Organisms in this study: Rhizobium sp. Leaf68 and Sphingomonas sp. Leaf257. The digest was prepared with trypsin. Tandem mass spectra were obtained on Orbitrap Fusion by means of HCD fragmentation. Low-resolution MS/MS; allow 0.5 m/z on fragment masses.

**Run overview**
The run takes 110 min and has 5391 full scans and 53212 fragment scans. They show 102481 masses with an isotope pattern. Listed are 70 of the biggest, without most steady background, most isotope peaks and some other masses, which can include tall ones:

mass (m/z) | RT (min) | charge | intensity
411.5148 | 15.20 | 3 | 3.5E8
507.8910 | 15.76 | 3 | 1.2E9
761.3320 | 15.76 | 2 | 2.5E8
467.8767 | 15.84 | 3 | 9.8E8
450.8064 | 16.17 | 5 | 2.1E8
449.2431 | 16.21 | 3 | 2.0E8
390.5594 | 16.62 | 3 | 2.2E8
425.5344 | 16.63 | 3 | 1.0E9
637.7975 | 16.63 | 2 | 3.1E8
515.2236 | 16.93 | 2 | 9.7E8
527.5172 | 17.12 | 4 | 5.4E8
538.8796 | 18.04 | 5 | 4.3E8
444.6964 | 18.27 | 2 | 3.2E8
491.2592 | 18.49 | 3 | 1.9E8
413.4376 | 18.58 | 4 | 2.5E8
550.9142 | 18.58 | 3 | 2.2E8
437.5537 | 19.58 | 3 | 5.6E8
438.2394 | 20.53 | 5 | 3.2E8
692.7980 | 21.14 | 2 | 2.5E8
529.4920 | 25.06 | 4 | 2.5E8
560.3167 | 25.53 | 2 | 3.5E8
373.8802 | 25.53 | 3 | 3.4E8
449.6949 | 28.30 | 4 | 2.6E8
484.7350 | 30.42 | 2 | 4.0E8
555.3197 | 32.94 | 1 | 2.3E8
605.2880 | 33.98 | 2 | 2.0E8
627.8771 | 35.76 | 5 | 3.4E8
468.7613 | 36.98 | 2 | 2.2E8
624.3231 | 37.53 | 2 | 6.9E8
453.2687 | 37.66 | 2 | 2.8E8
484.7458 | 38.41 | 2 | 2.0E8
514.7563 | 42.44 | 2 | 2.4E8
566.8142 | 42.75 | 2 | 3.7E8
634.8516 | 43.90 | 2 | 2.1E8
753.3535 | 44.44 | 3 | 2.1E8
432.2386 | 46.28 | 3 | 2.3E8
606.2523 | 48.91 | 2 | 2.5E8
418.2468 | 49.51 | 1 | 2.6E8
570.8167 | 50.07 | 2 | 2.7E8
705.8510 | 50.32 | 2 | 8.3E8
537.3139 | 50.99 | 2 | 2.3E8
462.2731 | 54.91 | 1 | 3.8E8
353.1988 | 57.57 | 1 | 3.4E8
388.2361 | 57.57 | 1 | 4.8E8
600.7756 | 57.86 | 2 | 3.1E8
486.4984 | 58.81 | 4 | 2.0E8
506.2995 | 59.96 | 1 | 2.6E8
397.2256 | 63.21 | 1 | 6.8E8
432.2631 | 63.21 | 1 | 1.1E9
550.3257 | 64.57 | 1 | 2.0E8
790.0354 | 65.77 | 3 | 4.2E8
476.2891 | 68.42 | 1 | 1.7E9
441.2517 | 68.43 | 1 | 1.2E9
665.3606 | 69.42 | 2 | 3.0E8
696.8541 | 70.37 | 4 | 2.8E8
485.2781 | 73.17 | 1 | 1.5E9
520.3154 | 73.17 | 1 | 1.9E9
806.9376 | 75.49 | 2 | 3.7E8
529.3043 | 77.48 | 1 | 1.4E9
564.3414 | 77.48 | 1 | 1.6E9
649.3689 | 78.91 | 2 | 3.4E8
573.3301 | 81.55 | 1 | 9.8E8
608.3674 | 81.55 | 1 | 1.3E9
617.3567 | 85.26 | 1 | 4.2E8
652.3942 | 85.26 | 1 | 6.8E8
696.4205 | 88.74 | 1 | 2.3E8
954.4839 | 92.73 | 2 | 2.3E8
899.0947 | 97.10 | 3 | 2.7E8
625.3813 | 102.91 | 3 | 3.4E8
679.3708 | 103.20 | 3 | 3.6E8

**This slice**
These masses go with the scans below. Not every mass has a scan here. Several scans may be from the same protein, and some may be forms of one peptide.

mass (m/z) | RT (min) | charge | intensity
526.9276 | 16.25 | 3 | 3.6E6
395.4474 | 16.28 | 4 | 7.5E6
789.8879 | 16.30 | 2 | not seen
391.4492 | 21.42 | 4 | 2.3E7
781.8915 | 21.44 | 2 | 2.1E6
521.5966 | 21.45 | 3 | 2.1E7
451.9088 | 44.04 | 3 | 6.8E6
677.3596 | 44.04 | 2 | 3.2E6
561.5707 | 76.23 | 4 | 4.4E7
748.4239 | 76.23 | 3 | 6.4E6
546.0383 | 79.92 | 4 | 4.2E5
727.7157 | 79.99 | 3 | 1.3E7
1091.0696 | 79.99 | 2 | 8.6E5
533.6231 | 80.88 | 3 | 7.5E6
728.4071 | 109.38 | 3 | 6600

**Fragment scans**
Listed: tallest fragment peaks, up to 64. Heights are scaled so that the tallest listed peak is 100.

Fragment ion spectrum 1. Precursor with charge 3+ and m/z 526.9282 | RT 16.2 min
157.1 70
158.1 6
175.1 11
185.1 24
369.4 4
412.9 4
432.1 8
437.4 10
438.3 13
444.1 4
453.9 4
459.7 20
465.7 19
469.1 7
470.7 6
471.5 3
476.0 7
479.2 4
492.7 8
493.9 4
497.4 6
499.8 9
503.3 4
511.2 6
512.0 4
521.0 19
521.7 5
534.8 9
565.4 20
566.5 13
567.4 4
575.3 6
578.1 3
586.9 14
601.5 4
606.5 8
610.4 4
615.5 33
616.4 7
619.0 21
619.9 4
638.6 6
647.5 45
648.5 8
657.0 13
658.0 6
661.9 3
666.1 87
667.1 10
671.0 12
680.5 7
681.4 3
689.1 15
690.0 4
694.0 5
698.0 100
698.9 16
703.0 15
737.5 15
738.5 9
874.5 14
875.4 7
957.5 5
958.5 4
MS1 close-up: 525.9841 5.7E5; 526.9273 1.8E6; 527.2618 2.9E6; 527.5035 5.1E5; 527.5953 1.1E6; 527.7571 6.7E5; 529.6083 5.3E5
Assigned peaks: 157.1 = y1-H2O or a2 | 175.1 = y1 | 185.1 = b2 | 369.4 = y6²⁺ | 432.1 = y11³⁺ | 437.4 = y3 | 465.7 = y12³⁺ | 511.2 = y8²⁺ | 521.0 = p-H2O³⁺ | 565.4 = y4 | 575.3 = y9²⁺ | 619.0 = y10²⁺ | 647.5 = y11²⁺ | 680.5 = y5 | 681.4 = y5+i | 689.1 = y12-H2O²⁺ | 698.0 = y12²⁺ | 703.0 = b13²⁺ | 737.5 = y6 | 738.5 = y6+i | 874.5 = y7 | 875.4 = y7+i
Peptide call: ALTGSQM(+15.99)HGDKYVR
Reliability: very strong

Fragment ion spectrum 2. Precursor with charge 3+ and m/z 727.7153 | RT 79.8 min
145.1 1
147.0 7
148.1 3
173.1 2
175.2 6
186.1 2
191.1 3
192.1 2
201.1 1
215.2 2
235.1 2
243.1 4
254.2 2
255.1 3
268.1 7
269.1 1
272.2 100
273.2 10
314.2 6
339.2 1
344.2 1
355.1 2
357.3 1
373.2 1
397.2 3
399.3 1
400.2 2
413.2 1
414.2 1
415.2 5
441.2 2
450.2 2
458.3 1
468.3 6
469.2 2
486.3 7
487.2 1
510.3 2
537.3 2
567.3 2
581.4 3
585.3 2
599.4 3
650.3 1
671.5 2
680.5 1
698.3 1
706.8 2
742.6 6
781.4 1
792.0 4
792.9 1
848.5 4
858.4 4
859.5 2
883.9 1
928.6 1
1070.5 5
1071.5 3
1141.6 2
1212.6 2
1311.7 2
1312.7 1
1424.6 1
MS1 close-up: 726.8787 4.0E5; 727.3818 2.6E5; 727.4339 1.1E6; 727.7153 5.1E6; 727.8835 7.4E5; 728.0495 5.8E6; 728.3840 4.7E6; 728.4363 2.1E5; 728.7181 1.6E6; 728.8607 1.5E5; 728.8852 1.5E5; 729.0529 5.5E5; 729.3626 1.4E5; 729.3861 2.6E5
Assigned peaks: 175.2 = y1 | 254.2 = y2-H2O | 255.1 = y2-NH3 | 268.1 = b3-H2O | 272.2 = y2 | 397.2 = b4-H2O | 415.2 = b4 | 581.4 = b6-H2O | 599.4 = b6 | 742.6 = y13²⁺ | 792.0 = y14²⁺
Peptide call: ATLEAIVAAPDQFPRDVDPR
Reliability: very strong

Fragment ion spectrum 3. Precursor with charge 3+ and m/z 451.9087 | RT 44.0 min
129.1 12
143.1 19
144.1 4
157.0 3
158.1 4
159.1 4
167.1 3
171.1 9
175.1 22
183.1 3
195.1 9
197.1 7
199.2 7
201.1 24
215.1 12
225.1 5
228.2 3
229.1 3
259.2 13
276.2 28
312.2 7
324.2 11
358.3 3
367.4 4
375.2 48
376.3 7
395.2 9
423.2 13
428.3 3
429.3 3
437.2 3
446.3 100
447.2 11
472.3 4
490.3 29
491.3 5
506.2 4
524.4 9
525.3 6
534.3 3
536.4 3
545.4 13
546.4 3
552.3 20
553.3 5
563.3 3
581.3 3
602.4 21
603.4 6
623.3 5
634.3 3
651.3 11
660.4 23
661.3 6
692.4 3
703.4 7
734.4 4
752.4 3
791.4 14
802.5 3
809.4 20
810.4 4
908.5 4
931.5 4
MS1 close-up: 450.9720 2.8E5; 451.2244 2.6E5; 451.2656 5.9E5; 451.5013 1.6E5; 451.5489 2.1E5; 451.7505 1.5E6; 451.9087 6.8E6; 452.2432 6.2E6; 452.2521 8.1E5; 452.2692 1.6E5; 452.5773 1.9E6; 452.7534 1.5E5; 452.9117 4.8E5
Assigned peaks: 158.1 = y1-NH3 | 175.1 = y1 | 201.1 = a2 | 229.1 = b2 | 259.2 = y2-NH3 | 276.2 = y2 | 375.2 = y3 | 376.3 = y3+i | 395.2 = a4 | 423.2 = b4 | 428.3 = y4-H2O | 429.3 = y4-NH3 | 446.3 = y4 | 447.2 = y4+i | 490.3 = b10²⁺ | 534.3 = b5-H2O | 545.4 = y5 | 546.4 = y5+i | 552.3 = b5 | 553.3 = b5+i | 563.3 = y11²⁺ | 602.4 = y6 | 603.4 = y6+i | 651.3 = b6 | 703.4 = y7 | 734.4 = b7-H2O | 752.4 = b7 | 791.4 = b8-H2O | 802.5 = y8 | 809.4 = b8 | 810.4 = b8+i | 908.5 = b9 | 931.5 = y9
Peptide call: DLGHEVTGVAVTR
Reliability: very strong

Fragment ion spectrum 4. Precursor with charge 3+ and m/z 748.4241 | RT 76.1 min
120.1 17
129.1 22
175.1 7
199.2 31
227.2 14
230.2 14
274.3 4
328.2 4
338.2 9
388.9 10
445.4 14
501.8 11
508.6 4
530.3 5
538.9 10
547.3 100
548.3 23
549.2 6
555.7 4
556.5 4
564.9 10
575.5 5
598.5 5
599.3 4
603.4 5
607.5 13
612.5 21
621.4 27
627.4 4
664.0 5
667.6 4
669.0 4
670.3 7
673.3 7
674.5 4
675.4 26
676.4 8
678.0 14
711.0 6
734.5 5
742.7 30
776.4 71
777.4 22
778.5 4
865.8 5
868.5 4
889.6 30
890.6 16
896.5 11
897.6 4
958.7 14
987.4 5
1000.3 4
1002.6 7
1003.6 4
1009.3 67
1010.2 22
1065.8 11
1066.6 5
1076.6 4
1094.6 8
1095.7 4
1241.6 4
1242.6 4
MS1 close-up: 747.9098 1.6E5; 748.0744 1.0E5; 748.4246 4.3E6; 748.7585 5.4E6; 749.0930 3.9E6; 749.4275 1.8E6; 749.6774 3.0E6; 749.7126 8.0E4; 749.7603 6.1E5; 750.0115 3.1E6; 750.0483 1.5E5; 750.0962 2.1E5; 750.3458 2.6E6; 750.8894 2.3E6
Assigned peaks: 120.1 = imm. F | 175.1 = y1 | 199.2 = a2 | 227.2 = b2 | 274.3 = y4²⁺ | 328.2 = b3 | 338.2 = y5²⁺ | 388.9 = y6²⁺ | 445.4 = y7²⁺ | 501.8 = y8²⁺ | 530.3 = y4-NH3 | 538.9 = b10-H2O²⁺ | 547.3 = y4 | 548.3 = y4+i | 575.5 = y9²⁺ | 612.5 = b11-H2O²⁺ | 621.4 = b11²⁺ | 669.0 = b12-H2O²⁺ | 670.3 = b6 | 675.4 = y5 | 676.4 = y5+i | 678.0 = b12²⁺ | 734.5 = b13²⁺ | 742.7 = p-H2O³⁺ | 776.4 = y6 | 777.4 = y6+i | 865.8 = y14²⁺ | 889.6 = y7 | 890.6 = y7+i | 896.5 = b8 | 958.7 = y16²⁺ | 1002.6 = y8 | 1003.6 = y8+i | 1009.3 = y17²⁺ | 1065.8 = y18²⁺ | 1076.6 = b10-H2O | 1094.6 = b10 | 1095.7 = b10+i | 1241.6 = b11
Peptide call: LLTGERPEPTFLITKPFQR
Reliability: very strong

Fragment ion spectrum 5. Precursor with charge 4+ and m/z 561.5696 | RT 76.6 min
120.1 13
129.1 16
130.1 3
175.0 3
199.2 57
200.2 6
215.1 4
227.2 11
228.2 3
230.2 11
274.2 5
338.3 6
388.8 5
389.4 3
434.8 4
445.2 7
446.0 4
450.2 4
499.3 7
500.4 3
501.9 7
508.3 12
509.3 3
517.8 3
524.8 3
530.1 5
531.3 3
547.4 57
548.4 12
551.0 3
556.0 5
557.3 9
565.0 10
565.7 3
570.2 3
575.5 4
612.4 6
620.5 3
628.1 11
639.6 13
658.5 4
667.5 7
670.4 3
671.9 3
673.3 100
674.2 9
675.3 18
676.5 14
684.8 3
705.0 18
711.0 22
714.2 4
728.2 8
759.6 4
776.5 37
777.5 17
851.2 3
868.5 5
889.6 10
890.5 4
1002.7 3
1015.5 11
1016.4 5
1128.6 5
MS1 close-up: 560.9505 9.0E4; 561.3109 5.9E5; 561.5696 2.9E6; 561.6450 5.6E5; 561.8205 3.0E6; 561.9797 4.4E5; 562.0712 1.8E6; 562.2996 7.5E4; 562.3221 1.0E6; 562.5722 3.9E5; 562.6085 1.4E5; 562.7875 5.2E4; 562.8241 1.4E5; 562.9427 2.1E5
Same neutral mass as scan 4, at another charge and at about the same time. Recurring here: scan 4's y5, y5²⁺, y6, y6²⁺, y7, y8, y8²⁺ and y9²⁺.
Assigned peaks: 120.1 = imm. F | 199.2 = a2 | 227.2 = b2 | 274.2 = y4²⁺ | 338.3 = y5²⁺ | 388.8 = y6²⁺ | 501.9 = y8²⁺ | 547.4 = y4 | 548.4 = y4+i | 557.3 = p-H2O⁴⁺ | 575.5 = y9²⁺ | 639.6 = y16³⁺ | 658.5 = y5-NH3 | 670.4 = b6 | 673.3 = y17³⁺ | 675.3 = y5 | 711.0 = y18³⁺ | 776.5 = y6 | 777.5 = y6+i | 889.6 = y7 | 890.5 = y7+i | 1002.7 = y8
Peptide call: LLTGERPEPTFLITKPFQR
Reliability: very strong

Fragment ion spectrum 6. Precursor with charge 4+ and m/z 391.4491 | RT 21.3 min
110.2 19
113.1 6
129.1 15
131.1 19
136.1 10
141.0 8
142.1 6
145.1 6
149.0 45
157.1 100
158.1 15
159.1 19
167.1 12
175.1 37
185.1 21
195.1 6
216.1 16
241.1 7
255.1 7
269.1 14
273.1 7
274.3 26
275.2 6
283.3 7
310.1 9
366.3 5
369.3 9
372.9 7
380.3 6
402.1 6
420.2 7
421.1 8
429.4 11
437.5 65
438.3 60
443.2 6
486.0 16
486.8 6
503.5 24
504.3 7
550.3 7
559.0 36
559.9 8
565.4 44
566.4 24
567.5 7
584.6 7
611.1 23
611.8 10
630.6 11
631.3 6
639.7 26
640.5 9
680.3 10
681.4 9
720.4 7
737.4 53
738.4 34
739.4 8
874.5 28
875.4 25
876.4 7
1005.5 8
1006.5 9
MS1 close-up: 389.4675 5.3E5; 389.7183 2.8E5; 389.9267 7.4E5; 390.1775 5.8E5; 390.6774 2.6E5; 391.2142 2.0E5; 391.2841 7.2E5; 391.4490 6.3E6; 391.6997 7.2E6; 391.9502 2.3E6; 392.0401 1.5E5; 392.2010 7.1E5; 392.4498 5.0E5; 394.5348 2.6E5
Compared with scan 1, the neutral mass is about 16.00 Da lighter. The peaks in common include scan 1's b2, y1, y4, y5, y6, y6²⁺ and y7. Shifted by that mass, divided by the ion's charge: that scan's y8²⁺ to 503.5, y10²⁺ to 611.1, y11²⁺ to 639.7.
Assigned peaks: 110.2 = imm. H | 136.1 = imm. Y | 157.1 = y1-H2O or a2 | 167.1 = b2-H2O | 175.1 = y1 | 185.1 = b2 | 274.3 = y2 | 283.3 = y4²⁺ | 369.3 = y6²⁺ | 420.2 = y3-NH3 | 437.5 = y7²⁺ or y3 | 503.5 = y8²⁺ | 565.4 = y4 | 611.1 = y10²⁺ | 630.6 = y11-H2O²⁺ | 639.7 = y11²⁺ | 680.3 = y5 | 720.4 = y6-NH3 | 737.4 = y6 | 874.5 = y7 | 1005.5 = y8
Peptide call: ALTGSQMHGDKYVR
Reliability: very strong

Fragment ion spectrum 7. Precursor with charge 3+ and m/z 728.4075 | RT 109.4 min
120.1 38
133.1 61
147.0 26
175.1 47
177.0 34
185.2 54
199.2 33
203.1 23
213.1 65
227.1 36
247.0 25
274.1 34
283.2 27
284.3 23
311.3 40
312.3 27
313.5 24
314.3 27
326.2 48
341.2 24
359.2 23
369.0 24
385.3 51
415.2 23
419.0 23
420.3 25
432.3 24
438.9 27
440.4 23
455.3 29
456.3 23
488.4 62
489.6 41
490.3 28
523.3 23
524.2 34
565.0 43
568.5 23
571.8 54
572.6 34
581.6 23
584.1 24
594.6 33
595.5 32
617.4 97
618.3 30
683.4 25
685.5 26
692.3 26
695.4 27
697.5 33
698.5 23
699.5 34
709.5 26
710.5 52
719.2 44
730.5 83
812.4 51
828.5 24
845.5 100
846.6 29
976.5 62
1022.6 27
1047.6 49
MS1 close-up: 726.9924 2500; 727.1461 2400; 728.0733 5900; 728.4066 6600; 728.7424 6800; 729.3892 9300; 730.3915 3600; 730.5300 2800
Assigned peaks: 175.1 = y1 | 185.2 = a2 | 213.1 = b2 | 274.1 = y2 | 326.2 = b3 | 455.3 = b8²⁺ | 488.4 = y4 | 524.2 = y9²⁺ | 568.5 = b10²⁺ or b5 | 617.4 = y5 | 618.3 = y5+i | 683.4 = b6 | 730.5 = y6 | 812.4 = b7 | 828.5 = y7-NH3 | 845.5 = y7 | 846.6 = y7+i | 976.5 = y8 | 1022.6 = b9 | 1047.6 = y9
Peptide call: VLIIEDEPIIAMDIETIVR picked at isotope +1
Reliability: very strong

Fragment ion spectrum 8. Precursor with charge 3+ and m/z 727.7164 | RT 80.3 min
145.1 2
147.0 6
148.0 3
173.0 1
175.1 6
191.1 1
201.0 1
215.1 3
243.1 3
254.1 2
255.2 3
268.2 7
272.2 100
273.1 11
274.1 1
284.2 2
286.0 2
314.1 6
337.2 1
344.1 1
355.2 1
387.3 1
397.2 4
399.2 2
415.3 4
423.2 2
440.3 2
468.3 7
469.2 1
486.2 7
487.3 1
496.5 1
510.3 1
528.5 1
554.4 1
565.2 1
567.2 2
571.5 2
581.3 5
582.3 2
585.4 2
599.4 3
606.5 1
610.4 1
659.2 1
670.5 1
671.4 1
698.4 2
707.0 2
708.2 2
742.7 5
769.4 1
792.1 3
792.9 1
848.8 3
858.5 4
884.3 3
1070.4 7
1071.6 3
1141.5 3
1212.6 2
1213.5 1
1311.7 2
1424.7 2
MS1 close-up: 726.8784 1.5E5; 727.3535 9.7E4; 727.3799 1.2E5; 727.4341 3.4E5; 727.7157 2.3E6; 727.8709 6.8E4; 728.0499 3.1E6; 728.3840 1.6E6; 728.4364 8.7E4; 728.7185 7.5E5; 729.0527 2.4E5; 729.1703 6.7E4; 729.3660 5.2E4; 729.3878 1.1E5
The same precursor as scan 2 and at about the same time. Recurring here: scan 2's b4, b6, y1, y2, y13²⁺ and y14²⁺.
Assigned peaks: 145.1 = a2 | 175.1 = y1 | 254.1 = y2-H2O | 255.2 = y2-NH3 | 268.2 = b3-H2O | 272.2 = y2 | 397.2 = b4-H2O | 415.3 = b4 | 581.3 = b6-H2O | 582.3 = b6-H2O+i | 599.4 = b6 | 698.4 = b7 | 707.0 = y12²⁺ | 742.7 = y13²⁺ | 792.1 = y14²⁺ | 1424.7 = b14
Peptide call: ATLEAIVAAPDQFPRDVDPR
Reliability: very strong

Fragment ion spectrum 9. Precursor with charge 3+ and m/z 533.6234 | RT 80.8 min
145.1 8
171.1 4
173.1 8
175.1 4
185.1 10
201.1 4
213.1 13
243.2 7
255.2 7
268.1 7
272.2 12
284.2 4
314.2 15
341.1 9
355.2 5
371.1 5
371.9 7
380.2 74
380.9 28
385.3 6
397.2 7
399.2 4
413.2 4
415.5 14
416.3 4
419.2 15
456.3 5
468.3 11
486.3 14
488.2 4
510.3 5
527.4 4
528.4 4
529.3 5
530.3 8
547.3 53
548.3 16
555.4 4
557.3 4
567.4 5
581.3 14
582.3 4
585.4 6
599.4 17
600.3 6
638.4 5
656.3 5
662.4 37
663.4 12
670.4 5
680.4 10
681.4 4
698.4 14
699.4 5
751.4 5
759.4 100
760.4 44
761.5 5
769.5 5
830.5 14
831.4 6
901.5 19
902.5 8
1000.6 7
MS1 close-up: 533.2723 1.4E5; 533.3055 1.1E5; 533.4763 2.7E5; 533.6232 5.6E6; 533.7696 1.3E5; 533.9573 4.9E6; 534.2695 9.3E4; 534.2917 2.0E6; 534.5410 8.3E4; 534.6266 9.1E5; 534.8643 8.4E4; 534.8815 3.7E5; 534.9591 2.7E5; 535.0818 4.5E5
Compared with scan 2, this peptide measures about 582.28 Da lighter. Shared peaks include scan 2's b6, y1 and y2.
Assigned peaks: 145.1 = a2 | 173.1 = b2 | 175.1 = y1 | 255.2 = y2-NH3 | 272.2 = y2 | 380.2 = y6²⁺ | 385.3 = b8²⁺ | 397.2 = b4-H2O | 419.2 = y3 | 468.3 = b5-H2O | 486.3 = b5 | 529.3 = y4-H2O | 530.3 = y4-NH3 | 547.3 = y4 | 548.3 = y4+i | 557.3 = y10²⁺ | 581.3 = b6-H2O | 582.3 = b6-H2O+i | 599.4 = b6 | 600.3 = b6+i | 662.4 = y5 | 663.4 = y5+i | 680.4 = b7-H2O | 681.4 = b7-H2O+i | 698.4 = b7 | 699.4 = b7+i | 759.4 = y6 | 760.4 = y6+i | 769.5 = b8 | 830.5 = y7 | 831.4 = y7+i | 901.5 = y8 | 902.5 = y8+i | 1000.6 = y9
Peptide call: ATLEAIVAAPDQFPR
Reliability: very strong

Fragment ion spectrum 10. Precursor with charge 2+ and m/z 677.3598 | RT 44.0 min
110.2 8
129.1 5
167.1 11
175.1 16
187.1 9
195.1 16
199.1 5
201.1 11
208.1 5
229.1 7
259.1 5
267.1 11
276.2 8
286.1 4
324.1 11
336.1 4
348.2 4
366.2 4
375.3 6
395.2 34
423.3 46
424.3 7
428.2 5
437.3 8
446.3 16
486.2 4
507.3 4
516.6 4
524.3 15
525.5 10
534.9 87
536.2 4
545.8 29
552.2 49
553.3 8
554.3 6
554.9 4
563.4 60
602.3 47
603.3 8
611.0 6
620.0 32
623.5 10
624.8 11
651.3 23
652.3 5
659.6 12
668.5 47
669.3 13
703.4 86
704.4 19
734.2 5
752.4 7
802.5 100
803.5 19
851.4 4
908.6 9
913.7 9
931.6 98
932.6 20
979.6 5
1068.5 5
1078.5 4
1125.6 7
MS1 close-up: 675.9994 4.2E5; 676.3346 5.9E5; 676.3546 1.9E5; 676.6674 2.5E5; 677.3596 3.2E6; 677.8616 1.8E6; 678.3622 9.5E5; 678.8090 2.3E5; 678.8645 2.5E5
Same neutral mass as scan 3, at another charge and at about the same time. The peaks in common include that scan's y2, y3, y4, y6, y7, y8, y9 and y11²⁺.
Assigned peaks: 110.2 = imm. H | 175.1 = y1 | 201.1 = a2 | 229.1 = b2 | 259.1 = y2-NH3 | 276.2 = y2 | 286.1 = b3 | 375.3 = y3 | 395.2 = a4 | 423.3 = b4 | 424.3 = b4+i | 428.2 = y4-H2O | 446.3 = y4 | 524.3 = a5 | 534.9 = y10²⁺ | 552.2 = b5 | 553.3 = b5+i | 563.4 = y11²⁺ | 602.3 = y6 | 603.3 = y6+i | 620.0 = y12²⁺ | 651.3 = b6 | 652.3 = b6+i | 668.5 = p-H2O²⁺ | 703.4 = y7 | 704.4 = y7+i | 752.4 = b7 | 802.5 = y8 | 803.5 = y8+i | 908.6 = b9 | 931.6 = y9 | 932.6 = y9+i | 979.6 = b10 | 1068.5 = y10 | 1078.5 = b11 | 1125.6 = y11
Peptide call: DLGHEVTGVAVTR
Reliability: very strong

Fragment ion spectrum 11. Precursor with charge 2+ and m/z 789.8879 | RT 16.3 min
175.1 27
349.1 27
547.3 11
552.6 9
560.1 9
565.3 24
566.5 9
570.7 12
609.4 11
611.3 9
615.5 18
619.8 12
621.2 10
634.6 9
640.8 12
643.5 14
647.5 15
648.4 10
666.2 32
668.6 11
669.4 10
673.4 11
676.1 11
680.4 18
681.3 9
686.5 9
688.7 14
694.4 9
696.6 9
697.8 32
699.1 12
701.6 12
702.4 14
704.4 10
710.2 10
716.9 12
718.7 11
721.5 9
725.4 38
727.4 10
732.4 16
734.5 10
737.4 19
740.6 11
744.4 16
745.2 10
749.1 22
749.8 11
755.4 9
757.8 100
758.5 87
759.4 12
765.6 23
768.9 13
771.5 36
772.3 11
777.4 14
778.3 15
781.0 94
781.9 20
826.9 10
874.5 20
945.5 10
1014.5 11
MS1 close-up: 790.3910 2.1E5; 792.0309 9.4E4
Same neutral mass as scan 1, in a different charge state and at about the same time. The peaks in common include scan 1's y1, y4, y5, y6, y7, y11²⁺ and y12²⁺.
Assigned peaks: 175.1 = y1 | 565.3 = y4 | 566.5 = y4+i | 647.5 = y11²⁺ | 680.4 = y5 | 681.3 = y5+i | 697.8 = y12²⁺ | 737.4 = y6 | 781.0 = p-H2O²⁺ | 874.5 = y7 | 1014.5 = b10
Peptide call: ALTGSQM(+15.99)HGDKYVR
Reliability: very strong

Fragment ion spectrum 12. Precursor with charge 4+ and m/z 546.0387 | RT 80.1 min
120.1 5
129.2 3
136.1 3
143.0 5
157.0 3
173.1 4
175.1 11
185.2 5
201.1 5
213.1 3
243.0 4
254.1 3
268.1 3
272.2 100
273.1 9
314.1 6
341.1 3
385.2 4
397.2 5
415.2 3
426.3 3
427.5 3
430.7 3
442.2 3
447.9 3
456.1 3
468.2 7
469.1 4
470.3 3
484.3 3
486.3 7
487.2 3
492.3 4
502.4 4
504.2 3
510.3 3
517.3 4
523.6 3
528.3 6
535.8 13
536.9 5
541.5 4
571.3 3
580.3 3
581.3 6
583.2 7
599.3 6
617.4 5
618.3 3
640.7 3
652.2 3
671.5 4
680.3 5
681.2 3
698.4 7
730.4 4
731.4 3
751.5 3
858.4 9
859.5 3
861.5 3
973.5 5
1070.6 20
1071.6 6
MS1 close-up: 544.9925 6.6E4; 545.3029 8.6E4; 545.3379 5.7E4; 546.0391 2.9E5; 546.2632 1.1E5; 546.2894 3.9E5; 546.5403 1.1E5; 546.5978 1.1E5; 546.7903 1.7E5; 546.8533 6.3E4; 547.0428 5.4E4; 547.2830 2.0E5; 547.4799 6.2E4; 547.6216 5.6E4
Same neutral mass as scan 2, at another charge and at about the same time. Recurring here: that scan's b4, b6, y1 and y2.
Assigned peaks: 120.1 = imm. F | 173.1 = b2 | 175.1 = y1 | 254.1 = y2-H2O | 268.1 = b3-H2O | 272.2 = y2 | 397.2 = b4-H2O | 415.2 = b4 | 581.3 = b6-H2O | 599.3 = b6 | 671.5 = y11²⁺ | 680.3 = b7-H2O | 698.4 = b7
Peptide call: ATLEAIVAAPDQFPRDVDPR
Reliability: strong

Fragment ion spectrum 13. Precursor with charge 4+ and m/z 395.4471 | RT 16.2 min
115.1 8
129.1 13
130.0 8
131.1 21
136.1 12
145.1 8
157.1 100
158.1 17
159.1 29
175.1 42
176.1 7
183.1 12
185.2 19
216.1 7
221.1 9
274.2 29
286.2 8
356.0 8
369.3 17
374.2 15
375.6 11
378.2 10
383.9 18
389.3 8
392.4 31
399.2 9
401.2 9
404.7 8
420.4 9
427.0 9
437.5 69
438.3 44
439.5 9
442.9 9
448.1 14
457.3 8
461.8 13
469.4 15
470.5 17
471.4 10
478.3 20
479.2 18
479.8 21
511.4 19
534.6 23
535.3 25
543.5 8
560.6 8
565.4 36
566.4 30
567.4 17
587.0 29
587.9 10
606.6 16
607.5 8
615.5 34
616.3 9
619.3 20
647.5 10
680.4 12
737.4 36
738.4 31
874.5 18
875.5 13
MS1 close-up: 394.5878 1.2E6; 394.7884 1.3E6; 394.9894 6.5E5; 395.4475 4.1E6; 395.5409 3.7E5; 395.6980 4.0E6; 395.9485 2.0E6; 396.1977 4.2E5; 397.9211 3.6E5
The same neutral mass as scan 11, in a different charge state and at about the same time. The peaks in common include that scan's y1, y4, y5, y6, y7 and y11²⁺.
Assigned peaks: 136.1 = imm. Y | 157.1 = a2 or y1-H2O | 175.1 = y1 | 185.2 = b2 | 274.2 = y2 | 286.2 = b3 | 369.3 = y6²⁺ | 437.5 = y3 or y7²⁺ | 511.4 = y8²⁺ | 565.4 = y4 | 647.5 = y11²⁺ | 680.4 = y5 | 737.4 = y6 | 874.5 = y7
Peptide call: ALTGSQM(+15.99)HGDKYVR
Reliability: very strong

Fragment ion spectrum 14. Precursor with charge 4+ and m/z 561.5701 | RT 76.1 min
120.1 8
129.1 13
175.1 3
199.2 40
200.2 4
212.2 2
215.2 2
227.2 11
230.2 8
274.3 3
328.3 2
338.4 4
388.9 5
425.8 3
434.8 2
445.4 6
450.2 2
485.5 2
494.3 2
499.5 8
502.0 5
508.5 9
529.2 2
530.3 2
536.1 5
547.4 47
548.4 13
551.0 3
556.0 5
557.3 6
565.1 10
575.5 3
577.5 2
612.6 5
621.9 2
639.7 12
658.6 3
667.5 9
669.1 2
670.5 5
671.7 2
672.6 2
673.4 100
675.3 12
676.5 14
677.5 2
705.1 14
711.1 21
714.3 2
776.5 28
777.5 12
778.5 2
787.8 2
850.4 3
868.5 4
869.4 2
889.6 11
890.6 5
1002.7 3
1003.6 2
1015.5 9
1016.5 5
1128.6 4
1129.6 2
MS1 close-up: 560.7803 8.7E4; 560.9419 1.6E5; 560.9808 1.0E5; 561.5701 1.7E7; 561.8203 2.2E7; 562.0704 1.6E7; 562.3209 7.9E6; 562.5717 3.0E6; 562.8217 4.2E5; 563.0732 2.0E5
Same neutral mass as scan 4, in a different charge state and at about the same time. The peaks in common include scan 4's y5²⁺, y6, y6²⁺, y7, y7²⁺, y8, y8²⁺ and y9²⁺.
Assigned peaks: 120.1 = imm. F | 175.1 = y1 | 199.2 = a2 | 227.2 = b2 | 274.3 = y4²⁺ | 328.3 = b3 | 338.4 = y5²⁺ | 388.9 = y6²⁺ | 445.4 = y7²⁺ | 450.2 = y3 | 502.0 = y8²⁺ | 530.3 = y4-NH3 | 547.4 = y4 | 548.4 = y4+i | 575.5 = y9²⁺ | 639.7 = y16³⁺ | 670.5 = b6 | 673.4 = y17³⁺ | 675.3 = y5 | 705.1 = y18-H2O³⁺ or y18-NH3³⁺ | 711.1 = y18³⁺ | 776.5 = y6 | 777.5 = y6+i | 787.8 = y13²⁺ | 889.6 = y7 | 890.6 = y7+i | 1002.7 = y8 | 1003.6 = y8+i
Peptide call: LLTGERPEPTFLITKPFQR
Reliability: very strong

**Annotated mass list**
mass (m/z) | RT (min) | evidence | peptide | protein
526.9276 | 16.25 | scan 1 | ALTGSQM(+15.99)HGDKYVR | Response regulator (A0ABU5LRT3)
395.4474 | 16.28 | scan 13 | ALTGSQM(+15.99)HGDKYVR | Response regulator (A0ABU5LRT3)
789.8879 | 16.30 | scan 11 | ALTGSQM(+15.99)HGDKYVR | Response regulator (A0ABU5LRT3)
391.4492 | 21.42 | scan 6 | ALTGSQMHGDKYVR | Response regulator (A0ABU5LRT3)
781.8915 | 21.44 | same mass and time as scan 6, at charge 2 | ALTGSQMHGDKYVR | Response regulator (A0ABU5LRT3)
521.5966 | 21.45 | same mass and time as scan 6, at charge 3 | ALTGSQMHGDKYVR | Response regulator (A0ABU5LRT3)
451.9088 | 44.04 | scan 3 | DLGHEVTGVAVTR | Response regulator (A0ABU5LRT3)
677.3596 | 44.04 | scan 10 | DLGHEVTGVAVTR | Response regulator (A0ABU5LRT3)
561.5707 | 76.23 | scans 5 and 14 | LLTGERPEPTFLITKPFQR | Response regulator (A0ABU5LRT3)
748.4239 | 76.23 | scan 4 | LLTGERPEPTFLITKPFQR | Response regulator (A0ABU5LRT3)
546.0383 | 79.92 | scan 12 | ATLEAIVAAPDQFPRDVDPR | Response regulator (A0ABU5LRT3)
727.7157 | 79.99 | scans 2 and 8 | ATLEAIVAAPDQFPRDVDPR | Response regulator (A0ABU5LRT3)
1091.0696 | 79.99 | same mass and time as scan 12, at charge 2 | ATLEAIVAAPDQFPRDVDPR | Response regulator (A0ABU5LRT3)
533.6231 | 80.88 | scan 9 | ATLEAIVAAPDQFPR | Response regulator (A0ABU5LRT3)
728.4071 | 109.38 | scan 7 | VLIIEDEPIIAMDIETIVR picked at isotope +1 | Response regulator (A0ABU5LRT3)

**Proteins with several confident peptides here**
- Scans 1, 2, 3, 4, 5, 6, 7, 8, 9, 10, 11, 12, 13 and 14: 6 peptides of Response regulator (N4G62_11490, A0ABU5LRT3, Sphingomonas sanguinis). These scans cover residues 20-53, 144-175 and 227-245 of its 266 residues.